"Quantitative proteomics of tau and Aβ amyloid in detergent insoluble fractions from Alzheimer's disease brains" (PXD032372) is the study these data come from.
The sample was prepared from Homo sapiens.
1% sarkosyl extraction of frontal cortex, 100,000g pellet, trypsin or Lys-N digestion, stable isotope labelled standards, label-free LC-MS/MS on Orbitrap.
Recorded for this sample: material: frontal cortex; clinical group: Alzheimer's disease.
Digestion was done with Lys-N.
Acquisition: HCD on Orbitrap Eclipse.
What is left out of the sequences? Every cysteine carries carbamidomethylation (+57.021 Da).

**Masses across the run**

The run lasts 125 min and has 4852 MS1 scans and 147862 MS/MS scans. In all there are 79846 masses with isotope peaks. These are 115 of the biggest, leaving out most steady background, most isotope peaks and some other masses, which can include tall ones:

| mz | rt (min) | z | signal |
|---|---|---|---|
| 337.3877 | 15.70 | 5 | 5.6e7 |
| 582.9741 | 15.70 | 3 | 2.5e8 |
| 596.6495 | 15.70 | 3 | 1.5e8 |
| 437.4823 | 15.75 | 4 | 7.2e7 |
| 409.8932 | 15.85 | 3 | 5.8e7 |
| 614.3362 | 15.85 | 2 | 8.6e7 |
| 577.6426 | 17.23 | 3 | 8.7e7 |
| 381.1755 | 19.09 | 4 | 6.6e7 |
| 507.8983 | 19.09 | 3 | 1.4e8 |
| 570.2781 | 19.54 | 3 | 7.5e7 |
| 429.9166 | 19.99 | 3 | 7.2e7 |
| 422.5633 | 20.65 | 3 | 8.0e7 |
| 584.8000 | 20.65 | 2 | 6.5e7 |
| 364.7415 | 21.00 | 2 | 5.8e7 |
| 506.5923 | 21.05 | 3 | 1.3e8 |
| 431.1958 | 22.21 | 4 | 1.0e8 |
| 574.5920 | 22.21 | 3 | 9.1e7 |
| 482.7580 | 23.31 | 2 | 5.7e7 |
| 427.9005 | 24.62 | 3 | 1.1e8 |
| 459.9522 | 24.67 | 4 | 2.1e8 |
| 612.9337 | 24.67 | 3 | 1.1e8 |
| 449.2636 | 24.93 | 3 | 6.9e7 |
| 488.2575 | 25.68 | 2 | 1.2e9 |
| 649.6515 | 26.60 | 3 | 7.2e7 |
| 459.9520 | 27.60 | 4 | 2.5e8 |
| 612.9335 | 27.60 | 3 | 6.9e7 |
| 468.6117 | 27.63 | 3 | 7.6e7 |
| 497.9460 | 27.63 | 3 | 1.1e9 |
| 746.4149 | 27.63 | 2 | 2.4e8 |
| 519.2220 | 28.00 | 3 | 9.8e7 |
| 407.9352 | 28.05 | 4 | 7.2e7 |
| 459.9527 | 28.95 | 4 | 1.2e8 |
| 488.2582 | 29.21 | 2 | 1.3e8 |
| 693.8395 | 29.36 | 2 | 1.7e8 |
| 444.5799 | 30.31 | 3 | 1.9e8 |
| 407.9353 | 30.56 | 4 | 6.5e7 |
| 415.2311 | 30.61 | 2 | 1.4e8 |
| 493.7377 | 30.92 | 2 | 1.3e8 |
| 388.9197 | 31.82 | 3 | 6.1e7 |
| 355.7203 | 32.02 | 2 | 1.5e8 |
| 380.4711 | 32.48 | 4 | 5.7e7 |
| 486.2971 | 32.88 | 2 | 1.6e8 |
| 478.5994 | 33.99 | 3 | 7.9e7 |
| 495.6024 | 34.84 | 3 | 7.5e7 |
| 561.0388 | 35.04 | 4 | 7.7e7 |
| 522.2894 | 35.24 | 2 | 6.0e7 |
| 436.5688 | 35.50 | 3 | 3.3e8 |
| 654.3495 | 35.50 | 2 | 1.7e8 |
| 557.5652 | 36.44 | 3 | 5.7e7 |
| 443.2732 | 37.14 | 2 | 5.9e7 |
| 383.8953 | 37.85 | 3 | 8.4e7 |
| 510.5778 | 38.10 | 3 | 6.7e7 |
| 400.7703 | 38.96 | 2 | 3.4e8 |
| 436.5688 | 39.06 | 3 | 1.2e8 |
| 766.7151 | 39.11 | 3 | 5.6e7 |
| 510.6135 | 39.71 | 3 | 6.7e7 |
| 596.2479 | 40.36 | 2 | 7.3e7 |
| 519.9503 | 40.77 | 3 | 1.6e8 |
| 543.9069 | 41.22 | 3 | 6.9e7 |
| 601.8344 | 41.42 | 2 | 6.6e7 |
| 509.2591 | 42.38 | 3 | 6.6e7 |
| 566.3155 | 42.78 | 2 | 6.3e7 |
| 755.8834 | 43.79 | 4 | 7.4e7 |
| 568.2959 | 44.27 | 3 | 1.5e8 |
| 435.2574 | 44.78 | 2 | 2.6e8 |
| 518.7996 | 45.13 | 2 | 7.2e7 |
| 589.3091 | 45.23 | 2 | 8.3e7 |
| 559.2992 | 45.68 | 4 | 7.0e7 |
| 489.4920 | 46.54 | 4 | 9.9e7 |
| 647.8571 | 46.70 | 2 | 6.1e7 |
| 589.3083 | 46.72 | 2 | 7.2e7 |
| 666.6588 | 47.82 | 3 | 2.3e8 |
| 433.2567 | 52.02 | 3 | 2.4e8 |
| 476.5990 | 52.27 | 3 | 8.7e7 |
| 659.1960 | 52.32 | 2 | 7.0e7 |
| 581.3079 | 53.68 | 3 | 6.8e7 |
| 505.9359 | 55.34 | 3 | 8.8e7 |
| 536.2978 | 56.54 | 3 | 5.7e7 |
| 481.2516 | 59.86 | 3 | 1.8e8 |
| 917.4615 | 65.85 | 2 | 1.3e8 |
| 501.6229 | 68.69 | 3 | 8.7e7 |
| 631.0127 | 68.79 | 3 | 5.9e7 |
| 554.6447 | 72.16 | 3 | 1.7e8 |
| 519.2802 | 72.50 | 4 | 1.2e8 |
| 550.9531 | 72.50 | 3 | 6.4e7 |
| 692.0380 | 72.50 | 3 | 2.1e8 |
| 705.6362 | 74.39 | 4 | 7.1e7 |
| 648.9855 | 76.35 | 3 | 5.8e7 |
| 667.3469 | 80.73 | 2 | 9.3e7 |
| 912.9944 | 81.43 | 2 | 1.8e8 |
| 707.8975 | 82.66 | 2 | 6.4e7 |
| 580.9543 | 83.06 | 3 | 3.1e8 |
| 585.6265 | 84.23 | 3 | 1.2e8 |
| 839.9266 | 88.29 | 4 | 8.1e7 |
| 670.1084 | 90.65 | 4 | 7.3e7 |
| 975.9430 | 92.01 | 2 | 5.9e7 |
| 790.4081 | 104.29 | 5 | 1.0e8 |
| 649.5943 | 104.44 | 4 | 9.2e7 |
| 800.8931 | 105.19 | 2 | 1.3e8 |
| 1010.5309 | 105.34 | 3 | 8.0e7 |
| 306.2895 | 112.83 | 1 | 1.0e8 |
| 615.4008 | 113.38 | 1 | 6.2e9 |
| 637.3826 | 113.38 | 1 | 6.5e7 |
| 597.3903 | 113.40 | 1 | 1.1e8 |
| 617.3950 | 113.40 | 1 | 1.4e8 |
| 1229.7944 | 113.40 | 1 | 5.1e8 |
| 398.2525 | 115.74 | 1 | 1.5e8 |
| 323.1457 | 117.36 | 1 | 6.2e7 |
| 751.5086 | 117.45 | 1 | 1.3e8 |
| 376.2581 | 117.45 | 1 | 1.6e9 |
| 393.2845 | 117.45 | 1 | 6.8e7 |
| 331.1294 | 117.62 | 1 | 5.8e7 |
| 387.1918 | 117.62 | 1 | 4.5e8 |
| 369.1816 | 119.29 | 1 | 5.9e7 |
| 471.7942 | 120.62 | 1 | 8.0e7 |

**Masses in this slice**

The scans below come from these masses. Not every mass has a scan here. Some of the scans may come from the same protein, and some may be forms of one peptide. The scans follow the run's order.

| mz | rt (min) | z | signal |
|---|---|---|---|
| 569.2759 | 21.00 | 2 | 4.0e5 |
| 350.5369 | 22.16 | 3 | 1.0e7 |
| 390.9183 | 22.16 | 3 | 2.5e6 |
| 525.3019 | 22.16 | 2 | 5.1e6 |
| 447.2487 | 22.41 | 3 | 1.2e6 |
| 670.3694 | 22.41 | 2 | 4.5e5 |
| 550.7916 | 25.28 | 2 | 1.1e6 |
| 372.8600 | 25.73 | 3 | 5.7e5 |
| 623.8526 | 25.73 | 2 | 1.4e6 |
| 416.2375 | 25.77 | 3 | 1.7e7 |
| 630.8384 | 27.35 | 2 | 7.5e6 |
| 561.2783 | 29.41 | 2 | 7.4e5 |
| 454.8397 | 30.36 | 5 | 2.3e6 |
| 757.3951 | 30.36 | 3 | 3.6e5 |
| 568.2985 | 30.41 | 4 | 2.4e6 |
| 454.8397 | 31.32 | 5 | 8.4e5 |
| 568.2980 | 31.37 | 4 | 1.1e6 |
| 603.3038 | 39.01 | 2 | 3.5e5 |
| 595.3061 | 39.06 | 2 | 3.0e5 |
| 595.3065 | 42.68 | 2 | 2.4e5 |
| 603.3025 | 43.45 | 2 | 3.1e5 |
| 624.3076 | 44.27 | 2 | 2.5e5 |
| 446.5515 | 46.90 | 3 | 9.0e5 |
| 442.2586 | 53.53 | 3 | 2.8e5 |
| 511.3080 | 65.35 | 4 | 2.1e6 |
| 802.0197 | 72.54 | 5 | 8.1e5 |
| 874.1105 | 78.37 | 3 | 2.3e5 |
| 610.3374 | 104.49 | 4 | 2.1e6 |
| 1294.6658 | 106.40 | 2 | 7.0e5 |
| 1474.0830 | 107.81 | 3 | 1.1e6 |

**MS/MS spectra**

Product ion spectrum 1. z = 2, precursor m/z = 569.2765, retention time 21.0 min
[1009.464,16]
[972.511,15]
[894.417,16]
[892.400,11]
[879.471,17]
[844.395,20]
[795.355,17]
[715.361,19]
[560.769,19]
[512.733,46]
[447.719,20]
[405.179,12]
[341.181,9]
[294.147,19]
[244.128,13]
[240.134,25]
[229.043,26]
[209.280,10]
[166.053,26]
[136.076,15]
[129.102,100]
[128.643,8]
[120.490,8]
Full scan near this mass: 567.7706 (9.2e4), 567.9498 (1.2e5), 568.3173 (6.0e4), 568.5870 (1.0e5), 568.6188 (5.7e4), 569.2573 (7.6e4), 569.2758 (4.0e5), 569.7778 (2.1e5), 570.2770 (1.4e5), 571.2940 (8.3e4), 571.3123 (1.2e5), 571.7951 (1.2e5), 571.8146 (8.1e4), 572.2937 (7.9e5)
Possible identities: {"KDVGSLDEKM[Oxidation]": "secure, 99%"}
Source protein: Protein S100-A13 (S100A13, Q99584)
Ions assigned: 166.053: y1; 294.147: y2; 795.355: y7; 894.417: y8; 447.719: y8++; 1009.464: y9; 244.128: b2; 715.361: b7; 844.395: b8; 972.511: b9; 405.179: y3-H2O; 560.769: parent-NH3++

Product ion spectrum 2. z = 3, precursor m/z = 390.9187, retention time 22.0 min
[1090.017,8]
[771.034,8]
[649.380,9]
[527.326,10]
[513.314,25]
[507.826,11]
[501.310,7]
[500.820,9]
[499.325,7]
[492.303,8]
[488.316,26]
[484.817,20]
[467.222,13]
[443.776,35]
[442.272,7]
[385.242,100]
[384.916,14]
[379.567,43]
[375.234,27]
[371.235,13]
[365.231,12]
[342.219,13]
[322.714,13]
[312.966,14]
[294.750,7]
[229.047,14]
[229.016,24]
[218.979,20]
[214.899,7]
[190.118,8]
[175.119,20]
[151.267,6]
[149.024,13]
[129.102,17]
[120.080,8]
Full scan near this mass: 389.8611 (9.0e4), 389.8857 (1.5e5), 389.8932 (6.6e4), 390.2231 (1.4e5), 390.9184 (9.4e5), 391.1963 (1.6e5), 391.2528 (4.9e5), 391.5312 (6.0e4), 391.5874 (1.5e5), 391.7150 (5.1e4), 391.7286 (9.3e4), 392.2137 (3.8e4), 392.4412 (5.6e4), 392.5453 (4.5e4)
Possible identities: {"KRIERLSIR": "secure, 99%"}
Source protein: Succinyl-CoA:3-ketoacid coenzyme A transferase 1, mitochondrial (OXCT1, P55809)
Ions assigned: 175.119: y1; 375.234: y3; 488.316: y4; 322.714: y5++; 443.776: y7++; 527.326: b4; 342.219: b5++; 442.272: b7++; 513.314: y8-NH3++; 384.916: parent-H2O+++; 385.242: parent-NH3+++

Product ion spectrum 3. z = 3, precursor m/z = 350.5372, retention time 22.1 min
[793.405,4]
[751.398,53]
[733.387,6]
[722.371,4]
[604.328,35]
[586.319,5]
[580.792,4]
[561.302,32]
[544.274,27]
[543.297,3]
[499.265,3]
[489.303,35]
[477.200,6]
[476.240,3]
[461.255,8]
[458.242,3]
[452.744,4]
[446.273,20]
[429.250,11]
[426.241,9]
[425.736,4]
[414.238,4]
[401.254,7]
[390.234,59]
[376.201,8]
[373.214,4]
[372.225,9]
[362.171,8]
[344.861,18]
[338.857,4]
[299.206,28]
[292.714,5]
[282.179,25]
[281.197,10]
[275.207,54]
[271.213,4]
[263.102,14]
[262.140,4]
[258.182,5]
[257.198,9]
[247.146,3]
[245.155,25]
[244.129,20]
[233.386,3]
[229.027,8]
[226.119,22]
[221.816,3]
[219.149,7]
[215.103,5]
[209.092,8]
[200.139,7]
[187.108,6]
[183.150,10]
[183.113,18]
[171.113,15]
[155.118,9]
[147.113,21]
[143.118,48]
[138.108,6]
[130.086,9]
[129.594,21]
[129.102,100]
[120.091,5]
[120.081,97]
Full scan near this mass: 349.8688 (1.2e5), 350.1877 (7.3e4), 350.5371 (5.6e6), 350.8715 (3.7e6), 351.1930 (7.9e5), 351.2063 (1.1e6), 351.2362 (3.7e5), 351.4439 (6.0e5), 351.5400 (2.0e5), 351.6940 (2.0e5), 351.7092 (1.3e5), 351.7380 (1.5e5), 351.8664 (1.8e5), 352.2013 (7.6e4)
Possible identities: {"KAVFDVDKK": "secure, 99%"}
Source protein: Succinyl-CoA:3-ketoacid coenzyme A transferase 1, mitochondrial (OXCT1, P55809)
Ions assigned: 147.113: y1; 275.207: y2; 138.108: y2++; 390.234: y3; 489.303: y4; 245.155: y4++; 604.328: y5; 751.398: y6; 376.201: y6++; 425.736: y7++; 461.255: y8++; 200.139: b2; 299.206: b3; 446.273: b4; 561.302: b5; 129.102: y1-H2O; 130.086: y1-NH3; 257.198: y2-H2O; 258.182: y2-NH3; 129.594: y2-NH3++; 372.225: y3-H2O; 187.108: y3-NH3++; 586.319: y5-H2O; 733.387: y6-H2O; 452.744: y8-NH3++; 183.113: b2-NH3; 281.197: b3-H2O; 282.179: b3-NH3; 429.250: b4-NH3; 544.274: b5-NH3; 271.213: a3; 344.861: parent-NH3+++; 143.118: AV-CO internal; 171.113: AV internal; 215.103: DV internal; 219.149: VF-CO internal; 244.129: DK internal; 247.146: VF internal; 263.102: FD internal; 362.171: VFD internal; 477.200: FDVD internal; 120.081: imm. F

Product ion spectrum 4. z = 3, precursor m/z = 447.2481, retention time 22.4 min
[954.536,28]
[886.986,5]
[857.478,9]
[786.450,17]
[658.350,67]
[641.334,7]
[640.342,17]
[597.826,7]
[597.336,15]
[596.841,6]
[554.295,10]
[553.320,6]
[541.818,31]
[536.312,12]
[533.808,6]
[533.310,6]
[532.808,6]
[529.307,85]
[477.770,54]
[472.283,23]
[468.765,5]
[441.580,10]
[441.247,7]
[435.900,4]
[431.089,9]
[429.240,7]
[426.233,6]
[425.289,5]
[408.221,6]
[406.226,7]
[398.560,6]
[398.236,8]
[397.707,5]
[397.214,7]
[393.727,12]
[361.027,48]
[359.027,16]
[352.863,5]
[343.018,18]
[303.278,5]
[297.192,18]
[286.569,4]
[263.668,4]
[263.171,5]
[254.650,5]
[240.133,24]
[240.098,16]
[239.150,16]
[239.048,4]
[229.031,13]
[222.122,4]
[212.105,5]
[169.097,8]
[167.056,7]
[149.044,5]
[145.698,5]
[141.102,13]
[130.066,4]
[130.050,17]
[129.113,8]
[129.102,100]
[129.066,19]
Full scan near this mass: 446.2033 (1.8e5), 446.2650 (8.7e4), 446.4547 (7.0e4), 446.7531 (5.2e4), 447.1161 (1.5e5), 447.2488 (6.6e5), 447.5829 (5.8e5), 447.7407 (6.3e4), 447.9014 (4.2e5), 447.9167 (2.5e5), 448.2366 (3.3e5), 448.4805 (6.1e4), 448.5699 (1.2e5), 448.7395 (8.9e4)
Possible identities: {"[Acetyl]-SQKPAKEGPRLS": "secure, 99%"}
Source protein: Myelin-associated oligodendrocyte basic protein (MOBP, Q13875)
Ions assigned: 472.283: y4; 529.307: y5; 658.350: y6; 786.450: y7; 393.727: y7++; 857.478: y8; 429.240: y8++; 954.536: y9; 477.770: y9++; 541.818: y10++; 130.050: b1; 554.295: b5; 406.226: b7++; 640.342: y6-H2O; 641.334: y6-NH3; 468.765: y9-H2O++; 532.808: y10-H2O++; 533.310: y10-NH3++; 596.841: y11-H2O++; 597.336: y11-NH3++; 240.098: b2-H2O; 397.214: b7-H2O++; 397.707: b7-NH3++; 441.247: parent-H2O+++; 441.580: parent-NH3+++; 141.102: PA-CO internal; 169.097: PA internal; 297.192: KPA internal; 425.289: KPAK internal; 426.233: PAKE internal; 129.113: imm. R; 533.808: y10-NH3++ M+1

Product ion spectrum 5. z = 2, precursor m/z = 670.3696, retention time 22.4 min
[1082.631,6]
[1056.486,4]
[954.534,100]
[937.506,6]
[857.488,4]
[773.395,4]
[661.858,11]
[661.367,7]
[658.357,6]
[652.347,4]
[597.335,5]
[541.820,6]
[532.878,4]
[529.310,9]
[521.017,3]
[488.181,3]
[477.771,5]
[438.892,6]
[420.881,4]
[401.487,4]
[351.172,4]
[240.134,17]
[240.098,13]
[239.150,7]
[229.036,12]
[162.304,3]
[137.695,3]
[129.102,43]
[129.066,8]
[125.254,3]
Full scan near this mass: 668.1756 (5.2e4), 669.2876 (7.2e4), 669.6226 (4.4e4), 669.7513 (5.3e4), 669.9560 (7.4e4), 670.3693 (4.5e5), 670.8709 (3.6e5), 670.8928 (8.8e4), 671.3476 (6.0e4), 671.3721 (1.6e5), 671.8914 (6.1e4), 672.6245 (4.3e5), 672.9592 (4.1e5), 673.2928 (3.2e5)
The same neutral mass as scan 4, at another charge and at about the same time. Shared peaks include that scan's y5, y6, y8, y9, y9++ and y10++.
Possible identities: {"[Acetyl]-SQKPAKEGPRLS": "probable, 90%"}
Source protein: Myelin-associated oligodendrocyte basic protein (MOBP, Q13875)
Ions assigned: 529.310: y5; 658.357: y6; 857.488: y8; 954.534: y9; 477.771: y9++; 1082.631: y10; 541.820: y10++; 937.506: y9-NH3; 597.335: y11-NH3++; 240.098: b2-H2O; 661.367: parent-H2O++; 661.858: parent-NH3++

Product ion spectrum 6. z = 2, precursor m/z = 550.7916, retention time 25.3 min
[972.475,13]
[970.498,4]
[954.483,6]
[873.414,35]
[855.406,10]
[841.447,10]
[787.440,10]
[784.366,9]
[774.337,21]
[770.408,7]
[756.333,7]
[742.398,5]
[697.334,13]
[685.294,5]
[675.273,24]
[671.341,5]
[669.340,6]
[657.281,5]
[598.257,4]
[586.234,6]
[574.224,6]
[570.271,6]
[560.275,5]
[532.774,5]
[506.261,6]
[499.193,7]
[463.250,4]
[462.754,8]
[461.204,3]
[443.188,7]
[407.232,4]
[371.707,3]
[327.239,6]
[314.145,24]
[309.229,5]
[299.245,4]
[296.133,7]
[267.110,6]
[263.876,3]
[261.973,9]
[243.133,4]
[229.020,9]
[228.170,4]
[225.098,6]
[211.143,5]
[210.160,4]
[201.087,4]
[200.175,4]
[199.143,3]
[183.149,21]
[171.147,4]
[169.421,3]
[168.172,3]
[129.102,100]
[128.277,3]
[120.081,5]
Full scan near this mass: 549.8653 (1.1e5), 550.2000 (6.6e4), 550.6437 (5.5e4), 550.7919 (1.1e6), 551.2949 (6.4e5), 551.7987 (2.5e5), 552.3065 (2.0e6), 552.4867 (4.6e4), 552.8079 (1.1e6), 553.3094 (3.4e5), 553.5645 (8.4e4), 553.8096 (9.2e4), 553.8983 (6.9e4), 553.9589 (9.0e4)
Possible identities: {"KVVVTMEHSA": "secure, 99%"}
Source protein: Succinyl-CoA:3-ketoacid coenzyme A transferase 1, mitochondrial (OXCT1, P55809)
Ions assigned: 314.145: y3; 443.188: y4; 574.224: y5; 675.273: y6; 774.337: y7; 873.414: y8; 972.475: y9; 228.170: b2; 327.239: b3; 787.440: b7; 462.754: b8++; 506.261: b9++; 296.133: y3-H2O; 756.333: y7-H2O; 855.406: y8-H2O; 954.483: y9-H2O; 210.160: b2-H2O; 211.143: b2-NH3; 309.229: b3-H2O; 770.408: b7-NH3; 200.175: a2; 299.245: a3; 171.147: VV-CO internal; 199.143: VV internal; 225.098: HS internal; 267.110: EH internal; 461.204: VTME internal; 499.193: TMEH internal

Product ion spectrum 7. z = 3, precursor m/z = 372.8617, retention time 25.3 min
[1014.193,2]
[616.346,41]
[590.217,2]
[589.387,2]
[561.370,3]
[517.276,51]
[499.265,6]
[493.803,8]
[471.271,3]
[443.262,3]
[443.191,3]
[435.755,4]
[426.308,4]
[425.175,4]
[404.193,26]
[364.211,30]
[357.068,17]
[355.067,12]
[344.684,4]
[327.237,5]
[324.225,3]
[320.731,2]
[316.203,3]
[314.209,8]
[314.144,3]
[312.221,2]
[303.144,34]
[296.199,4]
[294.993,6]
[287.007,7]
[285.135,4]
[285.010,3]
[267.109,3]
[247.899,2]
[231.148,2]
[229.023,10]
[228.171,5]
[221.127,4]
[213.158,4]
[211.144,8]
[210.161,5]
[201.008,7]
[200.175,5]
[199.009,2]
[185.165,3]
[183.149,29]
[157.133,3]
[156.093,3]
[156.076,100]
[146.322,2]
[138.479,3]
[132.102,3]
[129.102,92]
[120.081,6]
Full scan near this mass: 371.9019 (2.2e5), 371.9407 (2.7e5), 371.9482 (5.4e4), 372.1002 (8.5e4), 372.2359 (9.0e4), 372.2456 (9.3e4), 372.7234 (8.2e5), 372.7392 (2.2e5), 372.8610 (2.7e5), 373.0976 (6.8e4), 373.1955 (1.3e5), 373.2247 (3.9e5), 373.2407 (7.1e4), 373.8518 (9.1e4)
Compared with scan 6, this peptide measures about 15.99 Da heavier. The peaks in common include scan 6's b2, b3, y3 and y4. Moved by the same mass: that scan's y5 to 590.217.
Possible identities: {"KVVVTM[Oxidation]EHSA": "probable, 90%"}
Source protein: Succinyl-CoA:3-ketoacid coenzyme A transferase 1, mitochondrial (OXCT1, P55809)
Ions assigned: 314.144: y3; 443.191: y4; 590.217: y5; 228.171: b2; 327.237: b3; 426.308: b4; 425.175: y4-H2O; 210.161: b2-H2O; 211.144: b2-NH3; 200.175: a2

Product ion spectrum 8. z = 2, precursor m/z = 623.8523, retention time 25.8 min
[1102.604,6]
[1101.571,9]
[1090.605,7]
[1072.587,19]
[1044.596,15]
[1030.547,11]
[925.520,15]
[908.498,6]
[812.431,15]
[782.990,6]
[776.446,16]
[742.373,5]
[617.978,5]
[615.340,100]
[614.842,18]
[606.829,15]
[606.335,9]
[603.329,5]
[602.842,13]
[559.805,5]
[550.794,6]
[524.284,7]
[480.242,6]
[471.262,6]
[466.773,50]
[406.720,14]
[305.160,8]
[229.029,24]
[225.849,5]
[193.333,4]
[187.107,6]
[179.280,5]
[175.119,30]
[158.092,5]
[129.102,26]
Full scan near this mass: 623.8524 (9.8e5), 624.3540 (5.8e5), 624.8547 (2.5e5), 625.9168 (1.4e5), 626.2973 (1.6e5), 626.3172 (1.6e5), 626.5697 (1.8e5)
Possible identities: {"KADRAGNVIFR": "secure, 99%"}
Source protein: Succinyl-CoA:3-ketoacid coenzyme A transferase 1, mitochondrial (OXCT1, P55809)
Ions assigned: 175.119: y1; 776.446: y7; 466.773: y8++; 524.284: y9++; 559.805: y10++; 471.262: b4; 812.431: b8; 406.720: b8++; 925.520: b9; 1072.587: b10; 158.092: y1-NH3; 305.160: y2-NH3; 1030.547: y9-NH3; 1101.571: y10-NH3; 550.794: y10-H2O++; 908.498: b9-NH3; 1044.596: a10; 614.842: parent-H2O++; 615.340: parent-NH3++

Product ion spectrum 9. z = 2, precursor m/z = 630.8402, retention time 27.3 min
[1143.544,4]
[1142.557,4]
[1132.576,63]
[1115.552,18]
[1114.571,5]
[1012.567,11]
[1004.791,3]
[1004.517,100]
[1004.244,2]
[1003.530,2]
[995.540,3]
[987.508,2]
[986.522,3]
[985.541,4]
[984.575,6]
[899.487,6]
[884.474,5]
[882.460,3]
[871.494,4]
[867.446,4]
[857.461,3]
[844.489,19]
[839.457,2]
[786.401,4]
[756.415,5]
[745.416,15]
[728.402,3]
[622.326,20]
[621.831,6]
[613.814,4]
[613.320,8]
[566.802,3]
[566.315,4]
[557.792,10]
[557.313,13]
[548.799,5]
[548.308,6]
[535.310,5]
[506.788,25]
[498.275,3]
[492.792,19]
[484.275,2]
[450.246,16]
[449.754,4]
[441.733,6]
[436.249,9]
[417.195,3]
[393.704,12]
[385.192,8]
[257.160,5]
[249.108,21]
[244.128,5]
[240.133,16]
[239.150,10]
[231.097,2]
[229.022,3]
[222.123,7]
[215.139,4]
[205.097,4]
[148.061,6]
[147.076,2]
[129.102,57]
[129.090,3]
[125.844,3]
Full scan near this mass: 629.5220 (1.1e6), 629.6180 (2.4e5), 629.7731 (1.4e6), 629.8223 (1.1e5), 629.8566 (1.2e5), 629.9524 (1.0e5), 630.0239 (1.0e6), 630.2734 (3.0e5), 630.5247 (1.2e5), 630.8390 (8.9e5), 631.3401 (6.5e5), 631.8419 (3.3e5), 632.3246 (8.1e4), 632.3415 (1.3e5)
Possible identities: {"KQCVNRIITE": "secure, 99%"}
Source protein: Succinyl-CoA:3-ketoacid coenzyme A transferase 1, mitochondrial (OXCT1, P55809)
Ions assigned: 148.061: y1; 249.108: y2; 745.416: y6; 844.489: y7; 1004.517: y8; 1132.576: y9; 257.160: b2; 417.195: b3; 786.401: b6; 393.704: b6++; 899.487: b7; 450.246: b7++; 1012.567: b8; 506.788: b8++; 557.313: b9++; 231.097: y2-H2O; 1114.571: y9-H2O; 1115.552: y9-NH3; 557.792: y9-H2O++; 239.150: b2-H2O; 240.133: b2-NH3; 385.192: b6-NH3++; 882.460: b7-NH3; 441.733: b7-NH3++; 995.540: b8-NH3; 498.275: b8-NH3++; 548.308: b9-H2O++; 548.799: b9-NH3++; 871.494: a7; 984.575: a8; 621.831: parent-H2O++; 622.326: parent-NH3++; 215.139: IT internal

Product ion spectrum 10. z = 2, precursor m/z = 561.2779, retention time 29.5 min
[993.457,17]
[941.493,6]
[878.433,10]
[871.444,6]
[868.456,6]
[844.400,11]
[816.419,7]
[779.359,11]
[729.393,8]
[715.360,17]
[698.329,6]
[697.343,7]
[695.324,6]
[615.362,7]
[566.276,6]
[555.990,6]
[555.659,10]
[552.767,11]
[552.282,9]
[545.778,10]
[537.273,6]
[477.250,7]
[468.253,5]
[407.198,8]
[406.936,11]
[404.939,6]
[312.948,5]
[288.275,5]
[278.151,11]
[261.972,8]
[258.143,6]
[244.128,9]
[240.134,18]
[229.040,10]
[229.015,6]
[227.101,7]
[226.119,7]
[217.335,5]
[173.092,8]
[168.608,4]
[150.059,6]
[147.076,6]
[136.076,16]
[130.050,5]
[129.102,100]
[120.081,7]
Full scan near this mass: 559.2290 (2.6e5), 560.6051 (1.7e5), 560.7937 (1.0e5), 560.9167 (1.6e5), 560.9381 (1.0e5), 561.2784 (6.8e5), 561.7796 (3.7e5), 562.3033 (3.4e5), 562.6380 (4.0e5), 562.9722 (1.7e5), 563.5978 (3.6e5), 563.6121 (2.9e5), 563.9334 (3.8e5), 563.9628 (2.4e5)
Relative to scan 1, the neutral mass is about 16.00 Da lighter. Recurring here: that scan's b2, b7 and b8. Shifted by that mass: scan 1's y1 to 150.059, y2 to 278.151, y7 to 779.359, y8 to 878.433, y9 to 993.457.
Possible identities: {"KDVGSLDEKM": "secure, 99%"}
Source protein: Protein S100-A13 (S100A13, Q99584)
Ions assigned: 150.059: y1; 278.151: y2; 407.198: y3; 779.359: y7; 878.433: y8; 993.457: y9; 244.128: b2; 715.360: b7; 844.400: b8; 226.119: b2-H2O; 227.101: b2-NH3; 697.343: b7-H2O; 698.329: b7-NH3; 552.282: parent-H2O++; 552.767: parent-NH3++; 240.134: GSL-H2O internal; 258.143: GSL internal

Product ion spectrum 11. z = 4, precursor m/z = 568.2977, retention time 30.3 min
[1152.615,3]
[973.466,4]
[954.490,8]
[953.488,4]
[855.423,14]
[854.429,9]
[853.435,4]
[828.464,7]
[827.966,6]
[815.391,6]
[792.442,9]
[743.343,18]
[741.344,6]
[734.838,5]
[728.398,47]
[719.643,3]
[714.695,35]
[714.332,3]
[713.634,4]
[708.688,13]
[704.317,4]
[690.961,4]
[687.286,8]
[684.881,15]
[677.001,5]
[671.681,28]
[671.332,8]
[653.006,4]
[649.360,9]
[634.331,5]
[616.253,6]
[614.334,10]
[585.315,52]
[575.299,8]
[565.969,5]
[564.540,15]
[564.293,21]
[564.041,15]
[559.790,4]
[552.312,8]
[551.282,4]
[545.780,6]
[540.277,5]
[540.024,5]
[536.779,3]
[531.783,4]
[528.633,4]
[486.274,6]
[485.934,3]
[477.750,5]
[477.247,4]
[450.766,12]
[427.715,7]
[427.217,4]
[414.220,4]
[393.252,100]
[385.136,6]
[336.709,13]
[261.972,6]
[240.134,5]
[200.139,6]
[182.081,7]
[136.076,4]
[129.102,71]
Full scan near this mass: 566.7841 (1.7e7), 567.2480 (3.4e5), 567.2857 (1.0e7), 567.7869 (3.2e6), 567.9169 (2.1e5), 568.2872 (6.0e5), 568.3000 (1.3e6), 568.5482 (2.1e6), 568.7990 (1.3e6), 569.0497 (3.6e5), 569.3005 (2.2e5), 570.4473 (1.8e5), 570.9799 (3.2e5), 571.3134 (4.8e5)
Possible identities: {"KEGDGEAKSAKPGDDVRERII": "secure, 99%"}
Source protein: Succinyl-CoA:3-ketoacid coenzyme A transferase 1, mitochondrial (OXCT1, P55809)
Ions assigned: 393.252: y6++; 450.766: y7++; 585.315: y10++; 649.360: y11++; 684.881: y12++; 728.398: y13++; 485.934: y13+++; 792.442: y14++; 528.633: y14+++; 827.966: y15++; 552.312: y15+++; 614.334: y17+++; 671.681: y19+++; 714.695: y20+++; 616.253: b6; 687.286: b7; 815.391: b8; 973.466: b10; 551.282: b11++; 743.343: b15++; 240.134: b2-H2O; 564.041: parent-NH3++++; 200.139: AK internal; 385.136: PGDD internal; 564.293: parent-NH3++++ M+1; 564.540: parent-NH3++++ M+2; 828.464: y15++ M+1

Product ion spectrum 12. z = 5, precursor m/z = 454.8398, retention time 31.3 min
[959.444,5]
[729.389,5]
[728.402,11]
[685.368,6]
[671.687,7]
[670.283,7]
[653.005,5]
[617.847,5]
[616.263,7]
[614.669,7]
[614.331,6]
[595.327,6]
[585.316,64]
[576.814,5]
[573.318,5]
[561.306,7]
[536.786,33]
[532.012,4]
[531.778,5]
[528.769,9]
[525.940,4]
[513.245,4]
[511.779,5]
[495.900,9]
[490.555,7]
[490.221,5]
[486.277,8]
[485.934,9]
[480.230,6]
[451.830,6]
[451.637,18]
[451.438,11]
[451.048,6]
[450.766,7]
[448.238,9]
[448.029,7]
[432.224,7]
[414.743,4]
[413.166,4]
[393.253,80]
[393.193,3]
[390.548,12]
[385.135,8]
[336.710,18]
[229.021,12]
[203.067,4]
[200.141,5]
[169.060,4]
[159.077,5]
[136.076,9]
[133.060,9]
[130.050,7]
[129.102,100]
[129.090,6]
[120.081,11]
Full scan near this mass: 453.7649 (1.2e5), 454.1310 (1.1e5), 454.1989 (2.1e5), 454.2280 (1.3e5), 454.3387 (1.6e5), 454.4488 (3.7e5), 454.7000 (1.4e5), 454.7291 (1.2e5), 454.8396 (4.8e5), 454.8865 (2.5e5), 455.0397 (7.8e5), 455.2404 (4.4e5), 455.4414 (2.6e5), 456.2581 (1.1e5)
Same neutral mass as scan 11, in a different charge state. Shared peaks include scan 11's b6, y6++, y7++, y10++, y13++, y13+++, y17+++ and y19+++.
Possible identities: {"KEGDGEAKSAKPGDDVRERII": "probable, 90%"}
Source protein: Succinyl-CoA:3-ketoacid coenzyme A transferase 1, mitochondrial (OXCT1, P55809)
Ions assigned: 393.253: y6++; 450.766: y7++; 536.786: y9++; 585.316: y10++; 390.548: y10+++; 728.402: y13++; 485.934: y13+++; 595.327: y16+++; 614.331: y17+++; 671.687: y19+++; 616.263: b6; 495.900: b15+++; 413.166: b4-NH3; 451.438: parent-NH3^5; 159.077: SA internal; 200.141: AK internal; 385.135: PGDD internal; 451.637: parent-NH3^5 M+1; 614.669: y17+++ M+1

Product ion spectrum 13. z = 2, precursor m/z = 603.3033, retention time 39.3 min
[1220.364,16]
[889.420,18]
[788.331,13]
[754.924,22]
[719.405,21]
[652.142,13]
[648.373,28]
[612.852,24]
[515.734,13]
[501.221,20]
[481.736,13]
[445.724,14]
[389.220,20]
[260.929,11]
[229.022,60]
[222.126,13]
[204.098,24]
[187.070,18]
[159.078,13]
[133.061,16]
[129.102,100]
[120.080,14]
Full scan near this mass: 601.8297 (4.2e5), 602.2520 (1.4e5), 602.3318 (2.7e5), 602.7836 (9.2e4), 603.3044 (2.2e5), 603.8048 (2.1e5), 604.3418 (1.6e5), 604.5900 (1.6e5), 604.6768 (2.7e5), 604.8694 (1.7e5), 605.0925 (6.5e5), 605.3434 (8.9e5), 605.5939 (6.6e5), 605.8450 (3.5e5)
Possible identities: {"KLM[Oxidation]PM[Oxidation]QQIAN": "probable, 90%"}
Source protein: Succinyl-CoA:3-ketoacid coenzyme A transferase 1, mitochondrial (OXCT1, P55809)
Ions assigned: 133.061: y1; 204.098: y2; 389.220: b3; 889.420: b7; 187.070: y2-NH3

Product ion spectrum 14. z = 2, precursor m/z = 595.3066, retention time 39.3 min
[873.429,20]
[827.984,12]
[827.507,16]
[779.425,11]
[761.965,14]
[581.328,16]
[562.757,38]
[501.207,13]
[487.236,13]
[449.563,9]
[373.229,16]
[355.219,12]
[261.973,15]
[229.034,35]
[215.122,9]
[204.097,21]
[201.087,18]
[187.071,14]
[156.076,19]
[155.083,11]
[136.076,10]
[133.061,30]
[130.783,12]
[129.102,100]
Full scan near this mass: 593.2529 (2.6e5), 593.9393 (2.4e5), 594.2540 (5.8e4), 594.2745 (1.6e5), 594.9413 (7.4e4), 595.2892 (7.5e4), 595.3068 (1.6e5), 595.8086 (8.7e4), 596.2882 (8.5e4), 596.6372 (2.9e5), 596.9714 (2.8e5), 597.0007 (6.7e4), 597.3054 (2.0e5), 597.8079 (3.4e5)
Compared with scan 13, this peptide measures about 15.99 Da lighter. Recurring here: that scan's y1 and y2. Shifted by that mass: that scan's b3 to 373.229, b7 to 873.429.
Possible identities: {"KLMPM[Oxidation]QQIAN": "probable, 90%"}
Source protein: Succinyl-CoA:3-ketoacid coenzyme A transferase 1, mitochondrial (OXCT1, P55809)
Ions assigned: 133.061: y1; 204.097: y2; 373.229: b3; 873.429: b7; 187.071: y2-NH3; 355.219: b3-H2O

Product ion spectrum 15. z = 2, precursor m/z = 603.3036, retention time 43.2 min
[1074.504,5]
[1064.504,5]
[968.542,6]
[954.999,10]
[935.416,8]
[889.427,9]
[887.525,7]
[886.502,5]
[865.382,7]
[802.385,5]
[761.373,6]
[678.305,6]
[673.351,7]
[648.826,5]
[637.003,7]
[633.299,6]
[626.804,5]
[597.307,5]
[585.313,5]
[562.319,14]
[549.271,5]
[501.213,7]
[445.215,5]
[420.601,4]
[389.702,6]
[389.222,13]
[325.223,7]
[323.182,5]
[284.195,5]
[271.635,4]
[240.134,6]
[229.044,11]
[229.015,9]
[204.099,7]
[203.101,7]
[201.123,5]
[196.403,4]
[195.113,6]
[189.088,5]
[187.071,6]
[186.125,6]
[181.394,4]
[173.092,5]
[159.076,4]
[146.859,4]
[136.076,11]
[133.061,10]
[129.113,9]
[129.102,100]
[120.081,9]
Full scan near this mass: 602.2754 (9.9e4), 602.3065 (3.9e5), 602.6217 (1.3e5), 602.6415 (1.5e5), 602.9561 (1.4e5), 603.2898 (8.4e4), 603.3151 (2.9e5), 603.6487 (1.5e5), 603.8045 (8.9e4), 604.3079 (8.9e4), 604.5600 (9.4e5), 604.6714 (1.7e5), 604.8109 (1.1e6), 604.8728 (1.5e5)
Same precursor as scan 13, but 4 min later. Recurring here: scan 13's b3, b7, y1 and y2.
Possible identities: {"KLM[Oxidation]PM[Oxidation]QQIAN": "probable, 90%"}
Source protein: Succinyl-CoA:3-ketoacid coenzyme A transferase 1, mitochondrial (OXCT1, P55809)
Ions assigned: 133.061: y1; 204.099: y2; 389.222: b3; 633.299: b5; 761.373: b6; 889.427: b7; 445.215: b7++; 187.071: y2-NH3; 325.223: b3-CH4SO

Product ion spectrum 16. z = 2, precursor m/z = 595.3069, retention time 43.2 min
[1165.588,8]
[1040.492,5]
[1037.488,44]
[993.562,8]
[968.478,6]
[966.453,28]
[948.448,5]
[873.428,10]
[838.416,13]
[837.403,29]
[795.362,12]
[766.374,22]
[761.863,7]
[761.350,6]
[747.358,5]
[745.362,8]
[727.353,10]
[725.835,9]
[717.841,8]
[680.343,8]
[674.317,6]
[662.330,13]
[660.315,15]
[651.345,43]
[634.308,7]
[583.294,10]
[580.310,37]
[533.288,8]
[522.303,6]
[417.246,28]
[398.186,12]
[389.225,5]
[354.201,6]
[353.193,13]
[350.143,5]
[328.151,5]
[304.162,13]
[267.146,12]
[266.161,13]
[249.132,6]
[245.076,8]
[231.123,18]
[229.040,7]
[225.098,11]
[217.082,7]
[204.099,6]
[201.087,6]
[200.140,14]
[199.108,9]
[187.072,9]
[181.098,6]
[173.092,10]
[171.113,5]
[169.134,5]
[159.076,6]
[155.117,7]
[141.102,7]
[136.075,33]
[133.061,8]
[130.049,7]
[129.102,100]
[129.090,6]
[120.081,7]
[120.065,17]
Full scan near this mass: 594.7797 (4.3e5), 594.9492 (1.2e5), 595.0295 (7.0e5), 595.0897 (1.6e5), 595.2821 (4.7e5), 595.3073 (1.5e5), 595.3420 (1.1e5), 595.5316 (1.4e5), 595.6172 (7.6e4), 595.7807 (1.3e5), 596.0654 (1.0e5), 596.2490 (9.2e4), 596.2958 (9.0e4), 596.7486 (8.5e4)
Same precursor as scan 14, but 4 min later. A modification may sit on another residue here, which would move the fragments between the two sites. Shared peaks include that scan's b7, y1 and y2.
Possible identities: {"KLM[Oxidation]PMQQIAN": "favoured, 75%", "KLMPM[Oxidation]QQIAN": "outside chance, 10%"}
These differ only in where the modification sits.
Source protein: Succinyl-CoA:3-ketoacid coenzyme A transferase 1, mitochondrial (OXCT1, P55809)
Ions assigned for the first candidate: 133.061: y1; 204.099: y2; 389.225: b3; 745.362: b6; 873.428: b7; 187.072: y2-NH3; 727.353: b6-H2O
Probable second peptide in the scan: KHSPTEDEESAKAEADAYIRE (4+), giving 266.161: b2; 304.162: y2; 353.193: b3; 417.246: y3; 580.310: y4; 651.345: y5; 766.374: y6; 795.362: b7; 966.453: y8; 1037.488: y9; 1165.588: y10

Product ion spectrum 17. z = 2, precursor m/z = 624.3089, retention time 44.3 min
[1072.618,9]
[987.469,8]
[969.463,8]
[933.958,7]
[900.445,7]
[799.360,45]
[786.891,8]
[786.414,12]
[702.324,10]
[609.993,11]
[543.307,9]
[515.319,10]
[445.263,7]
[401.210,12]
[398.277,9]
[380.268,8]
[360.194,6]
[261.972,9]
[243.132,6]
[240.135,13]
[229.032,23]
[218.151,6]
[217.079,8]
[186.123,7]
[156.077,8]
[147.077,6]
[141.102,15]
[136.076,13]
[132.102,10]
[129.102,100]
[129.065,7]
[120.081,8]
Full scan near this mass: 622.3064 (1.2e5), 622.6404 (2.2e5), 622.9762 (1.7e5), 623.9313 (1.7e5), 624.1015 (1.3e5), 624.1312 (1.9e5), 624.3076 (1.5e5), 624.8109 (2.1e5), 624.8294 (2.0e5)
Possible identities: {"KSLDVNQDSEL": "probable, 90%"}
Source protein: Protein S100-A13 (S100A13, Q99584)
Ions assigned: 132.102: y1; 543.307: b5; 900.445: b8; 987.469: b9; 243.132: y2-H2O; 969.463: b9-H2O; 515.319: a5

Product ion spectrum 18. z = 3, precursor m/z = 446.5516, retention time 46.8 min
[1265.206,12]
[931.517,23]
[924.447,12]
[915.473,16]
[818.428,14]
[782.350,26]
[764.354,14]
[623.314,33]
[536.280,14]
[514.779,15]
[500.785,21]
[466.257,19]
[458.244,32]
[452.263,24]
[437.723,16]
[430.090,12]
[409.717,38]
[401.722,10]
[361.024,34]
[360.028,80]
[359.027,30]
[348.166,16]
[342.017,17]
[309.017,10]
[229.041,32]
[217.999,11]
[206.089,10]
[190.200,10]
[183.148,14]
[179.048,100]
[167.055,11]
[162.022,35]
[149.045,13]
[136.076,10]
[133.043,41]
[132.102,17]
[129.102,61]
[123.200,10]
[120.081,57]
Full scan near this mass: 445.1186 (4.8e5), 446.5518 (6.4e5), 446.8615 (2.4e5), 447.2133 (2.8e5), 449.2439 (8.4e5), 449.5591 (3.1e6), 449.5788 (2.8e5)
Possible identities: {"KSARNFNLPMC": "probable, 90%"}
Source protein: Succinyl-CoA:3-ketoacid coenzyme A transferase 1, mitochondrial (OXCT1, P55809)
Ions assigned: 179.048: y1; 818.428: b7; 409.717: b7++; 931.517: b8; 466.257: b8++; 514.779: b9++; 120.081: imm. F; 133.043: imm. C(cam)

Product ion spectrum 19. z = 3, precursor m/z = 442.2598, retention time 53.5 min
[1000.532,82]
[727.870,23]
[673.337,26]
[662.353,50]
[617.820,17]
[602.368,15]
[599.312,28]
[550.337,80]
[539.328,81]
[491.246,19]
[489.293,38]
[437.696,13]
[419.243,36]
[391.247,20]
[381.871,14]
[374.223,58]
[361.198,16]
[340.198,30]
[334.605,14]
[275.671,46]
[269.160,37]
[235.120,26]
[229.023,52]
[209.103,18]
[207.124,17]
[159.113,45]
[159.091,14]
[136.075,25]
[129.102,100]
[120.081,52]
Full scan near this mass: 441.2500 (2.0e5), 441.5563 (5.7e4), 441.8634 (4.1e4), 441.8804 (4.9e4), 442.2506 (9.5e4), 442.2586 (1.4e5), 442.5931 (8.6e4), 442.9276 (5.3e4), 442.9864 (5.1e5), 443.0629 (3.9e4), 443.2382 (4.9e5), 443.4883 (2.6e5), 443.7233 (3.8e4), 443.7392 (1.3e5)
Possible identities: {"KKFEEIPIAHI": "probable, 95%"}
Source protein: Small ribosomal subunit protein uS11m (MRPS11, P82912)
Ions assigned: 269.160: y2; 340.198: y3; 550.337: y5; 275.671: y5++; 129.102: b2++; 662.353: b5; 419.243: PIAH internal; 120.081: imm. F

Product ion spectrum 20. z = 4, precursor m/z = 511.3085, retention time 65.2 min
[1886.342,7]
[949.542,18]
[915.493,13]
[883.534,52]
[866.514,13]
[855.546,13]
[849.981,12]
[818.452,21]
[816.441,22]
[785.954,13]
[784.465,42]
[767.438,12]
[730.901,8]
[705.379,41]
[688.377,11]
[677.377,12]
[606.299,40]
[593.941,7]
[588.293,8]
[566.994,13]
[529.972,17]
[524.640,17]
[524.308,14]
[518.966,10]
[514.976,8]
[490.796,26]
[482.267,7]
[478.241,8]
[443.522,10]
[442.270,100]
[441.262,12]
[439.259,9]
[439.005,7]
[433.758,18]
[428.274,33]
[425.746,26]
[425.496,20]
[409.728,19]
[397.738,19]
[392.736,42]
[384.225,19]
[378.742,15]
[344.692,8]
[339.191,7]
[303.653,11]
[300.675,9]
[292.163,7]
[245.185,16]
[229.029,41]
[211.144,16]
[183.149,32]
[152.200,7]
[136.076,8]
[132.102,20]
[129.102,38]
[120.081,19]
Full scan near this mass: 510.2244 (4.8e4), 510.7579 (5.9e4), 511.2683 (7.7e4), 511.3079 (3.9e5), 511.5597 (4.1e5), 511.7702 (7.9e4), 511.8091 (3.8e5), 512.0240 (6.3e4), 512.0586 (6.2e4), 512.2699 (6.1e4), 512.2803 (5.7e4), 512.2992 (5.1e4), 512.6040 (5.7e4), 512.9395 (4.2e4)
Possible identities: {"KLRSDIAVPIPKDHQVLI": "secure, 99%"}
Source protein: Quinone oxidoreductase (CRYZ, Q08257)
Ions assigned: 132.102: y1; 245.185: y2; 949.542: y8; 300.675: b5++; 784.465: b7; 392.736: b7++; 883.534: b8; 442.270: b8++; 490.796: b9++; 785.954: b14++; 524.308: b14+++; 849.981: b15++; 566.994: b15+++; 292.163: b5-NH3++; 767.438: b7-NH3; 384.225: b7-NH3++; 866.514: b8-NH3; 433.758: b8-NH3++; 183.149: PI-CO internal; 211.144: PI internal; 478.241: PKDH internal; 606.299: PKDHQ internal; 688.377: PIPKDH internal; 524.640: b14+++ M+1

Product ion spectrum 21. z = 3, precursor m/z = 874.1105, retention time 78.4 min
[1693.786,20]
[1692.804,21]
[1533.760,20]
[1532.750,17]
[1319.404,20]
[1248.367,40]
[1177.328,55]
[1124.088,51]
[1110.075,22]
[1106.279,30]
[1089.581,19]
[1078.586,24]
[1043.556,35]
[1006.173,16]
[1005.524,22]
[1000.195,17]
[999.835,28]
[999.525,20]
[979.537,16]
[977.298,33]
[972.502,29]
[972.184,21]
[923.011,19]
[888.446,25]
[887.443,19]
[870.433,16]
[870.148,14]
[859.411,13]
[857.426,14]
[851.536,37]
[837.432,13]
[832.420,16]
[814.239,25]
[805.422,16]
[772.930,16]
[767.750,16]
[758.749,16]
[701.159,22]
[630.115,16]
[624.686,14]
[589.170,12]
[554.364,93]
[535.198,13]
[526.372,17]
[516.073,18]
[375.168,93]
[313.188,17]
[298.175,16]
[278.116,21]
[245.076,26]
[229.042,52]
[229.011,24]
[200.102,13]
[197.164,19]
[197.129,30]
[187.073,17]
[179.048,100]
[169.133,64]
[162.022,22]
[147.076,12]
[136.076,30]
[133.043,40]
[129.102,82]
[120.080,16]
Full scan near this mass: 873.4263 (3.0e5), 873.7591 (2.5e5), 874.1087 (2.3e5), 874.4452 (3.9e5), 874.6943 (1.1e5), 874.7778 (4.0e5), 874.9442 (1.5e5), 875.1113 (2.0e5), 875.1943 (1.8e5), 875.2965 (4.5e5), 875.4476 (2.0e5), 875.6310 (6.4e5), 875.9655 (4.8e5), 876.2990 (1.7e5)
Possible identities: {"KIQALPTVPVTEEHVGSGLECPVC": "probable, 90%"}
Source protein: E3 ubiquitin-protein ligase RNF126 (RNF126, Q9BV68)
Ions assigned: 179.048: y1; 278.116: y2; 375.168: y3; 535.198: y4; 554.364: b5; 851.536: b8; 1043.556: b20++; 526.372: a5; 298.175: PTV internal; 313.188: IQA internal; 133.043: imm. C(cam)

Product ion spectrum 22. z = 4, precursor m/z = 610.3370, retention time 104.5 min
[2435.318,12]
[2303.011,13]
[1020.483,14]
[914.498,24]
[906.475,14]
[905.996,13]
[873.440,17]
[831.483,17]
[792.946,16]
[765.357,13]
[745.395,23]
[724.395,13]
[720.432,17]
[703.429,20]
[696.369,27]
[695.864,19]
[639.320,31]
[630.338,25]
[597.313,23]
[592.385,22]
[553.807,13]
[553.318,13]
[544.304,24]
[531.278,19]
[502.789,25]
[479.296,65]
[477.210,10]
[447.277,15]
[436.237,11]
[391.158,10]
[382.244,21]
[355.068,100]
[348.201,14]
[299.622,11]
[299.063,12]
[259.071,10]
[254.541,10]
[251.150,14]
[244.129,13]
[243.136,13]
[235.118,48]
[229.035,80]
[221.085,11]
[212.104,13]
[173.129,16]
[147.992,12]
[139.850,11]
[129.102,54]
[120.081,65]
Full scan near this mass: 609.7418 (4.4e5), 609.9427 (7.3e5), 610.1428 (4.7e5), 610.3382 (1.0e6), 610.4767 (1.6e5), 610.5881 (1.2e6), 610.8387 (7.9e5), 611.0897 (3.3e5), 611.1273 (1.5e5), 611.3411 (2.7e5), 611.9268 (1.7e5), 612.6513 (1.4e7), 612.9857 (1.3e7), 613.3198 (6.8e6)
Possible identities: {"KDSLSVNEFKELVTQQLPHLL": "secure, 99%"}
Source protein: Protein S100-A13 (S100A13, Q99584)
Ions assigned: 382.244: y3; 479.296: y4; 592.385: y5; 720.432: y6; 244.129: b2; 531.278: b5; 630.338: b6; 873.440: b8; 1020.483: b9; 639.320: b11++; 695.864: b12++; 745.395: b13++; 831.483: y7-NH3; 348.201: LPH internal; 391.158: NEF internal; 120.081: imm. F; 696.369: b12++ M+1

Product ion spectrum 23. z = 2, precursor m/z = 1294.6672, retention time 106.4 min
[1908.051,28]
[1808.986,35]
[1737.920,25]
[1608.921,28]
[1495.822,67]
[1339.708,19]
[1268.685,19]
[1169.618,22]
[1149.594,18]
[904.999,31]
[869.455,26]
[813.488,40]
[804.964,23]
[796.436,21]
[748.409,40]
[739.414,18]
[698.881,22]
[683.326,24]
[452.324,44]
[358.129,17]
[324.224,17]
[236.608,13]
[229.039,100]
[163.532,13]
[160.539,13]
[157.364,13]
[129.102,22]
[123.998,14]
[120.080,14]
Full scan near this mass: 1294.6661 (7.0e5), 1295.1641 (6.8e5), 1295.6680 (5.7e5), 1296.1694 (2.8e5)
Possible identities: {"KPLLPYTPGSDVAGVIEAVGDNASAF": "probable, 90%"}
Source protein: Quinone oxidoreductase (CRYZ, Q08257)
Ions assigned: 452.324: b4; 813.488: b7; 1169.618: b11; 1268.685: b12; 1339.708: b13; 698.881: b14++; 1495.822: b15; 748.409: b15++; 1608.921: b16; 804.964: b16++; 1737.920: b17; 1808.986: b18; 904.999: b18++; 1908.051: b19; 739.414: b15-H2O++; 796.436: b16-NH3++; 120.080: imm. F

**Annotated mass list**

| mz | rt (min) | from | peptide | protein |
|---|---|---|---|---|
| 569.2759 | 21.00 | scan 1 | KDVGSLDEKM[Oxidation] | S100A13 |
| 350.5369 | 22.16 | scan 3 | KAVFDVDKK | OXCT1 |
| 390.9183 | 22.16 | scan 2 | KRIERLSIR | OXCT1 |
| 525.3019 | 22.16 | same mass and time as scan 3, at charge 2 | KAVFDVDKK | OXCT1 |
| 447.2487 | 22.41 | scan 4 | [Acetyl]-SQKPAKEGPRLS | MOBP |
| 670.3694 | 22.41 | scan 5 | [Acetyl]-SQKPAKEGPRLS | MOBP |
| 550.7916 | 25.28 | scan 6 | KVVVTMEHSA | OXCT1 |
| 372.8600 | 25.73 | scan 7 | KVVVTM[Oxidation]EHSA | OXCT1 |
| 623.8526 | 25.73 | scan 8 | KADRAGNVIFR | OXCT1 |
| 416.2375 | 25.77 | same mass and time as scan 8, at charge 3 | KADRAGNVIFR | OXCT1 |
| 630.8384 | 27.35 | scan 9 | KQCVNRIITE | OXCT1 |
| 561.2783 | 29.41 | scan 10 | KDVGSLDEKM | S100A13 |
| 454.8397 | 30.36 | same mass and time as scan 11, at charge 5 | KEGDGEAKSAKPGDDVRERII | OXCT1 |
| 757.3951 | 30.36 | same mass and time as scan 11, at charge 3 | KEGDGEAKSAKPGDDVRERII | OXCT1 |
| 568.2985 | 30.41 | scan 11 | KEGDGEAKSAKPGDDVRERII | OXCT1 |
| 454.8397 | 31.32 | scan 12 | KEGDGEAKSAKPGDDVRERII | OXCT1 |
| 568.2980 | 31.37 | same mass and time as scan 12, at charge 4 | KEGDGEAKSAKPGDDVRERII | OXCT1 |
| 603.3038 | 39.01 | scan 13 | KLM[Oxidation]PM[Oxidation]QQIAN | OXCT1 |
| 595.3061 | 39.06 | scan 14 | KLMPM[Oxidation]QQIAN | OXCT1 |
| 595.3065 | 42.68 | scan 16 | KLM[Oxidation]PMQQIAN (site uncertain) | OXCT1 |
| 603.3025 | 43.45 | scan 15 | KLM[Oxidation]PM[Oxidation]QQIAN | OXCT1 |
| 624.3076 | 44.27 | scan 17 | KSLDVNQDSEL | S100A13 |
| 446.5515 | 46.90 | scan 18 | KSARNFNLPMC | OXCT1 |
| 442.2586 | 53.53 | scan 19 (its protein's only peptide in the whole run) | KKFEEIPIAHI | MRPS11 (rests on one peptide) |
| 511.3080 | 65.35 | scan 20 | KLRSDIAVPIPKDHQVLI | CRYZ |
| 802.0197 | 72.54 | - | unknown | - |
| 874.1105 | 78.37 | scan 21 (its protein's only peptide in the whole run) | KIQALPTVPVTEEHVGSGLECPVC | RNF126 (rests on one peptide) |
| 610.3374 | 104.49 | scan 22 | KDSLSVNEFKELVTQQLPHLL | S100A13 |
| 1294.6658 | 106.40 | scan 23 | KPLLPYTPGSDVAGVIEAVGDNASAF | CRYZ |
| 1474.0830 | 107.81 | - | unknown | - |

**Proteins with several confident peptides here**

- Scans 1, 10, 17 and 22: 3 peptides of Protein S100-A13 (S100A13, Q99584). These scans cover residues 30-71 of its 98 residues.
- Scans 2, 3, 6, 7, 8, 9, 11, 12, 13, 14, 15, 16 and 18: 8 peptides of Succinyl-CoA:3-ketoacid coenzyme A transferase 1, mitochondrial (OXCT1, P55809). These scans cover residues 214-235, 277-306, 436-445, 463-481 and 511-520 of its 520 residues.
- Scans 20 and 23: 2 peptides of Quinone oxidoreductase (CRYZ, Q08257). These scans cover residues 23-40 and 62-87 of its 329 residues.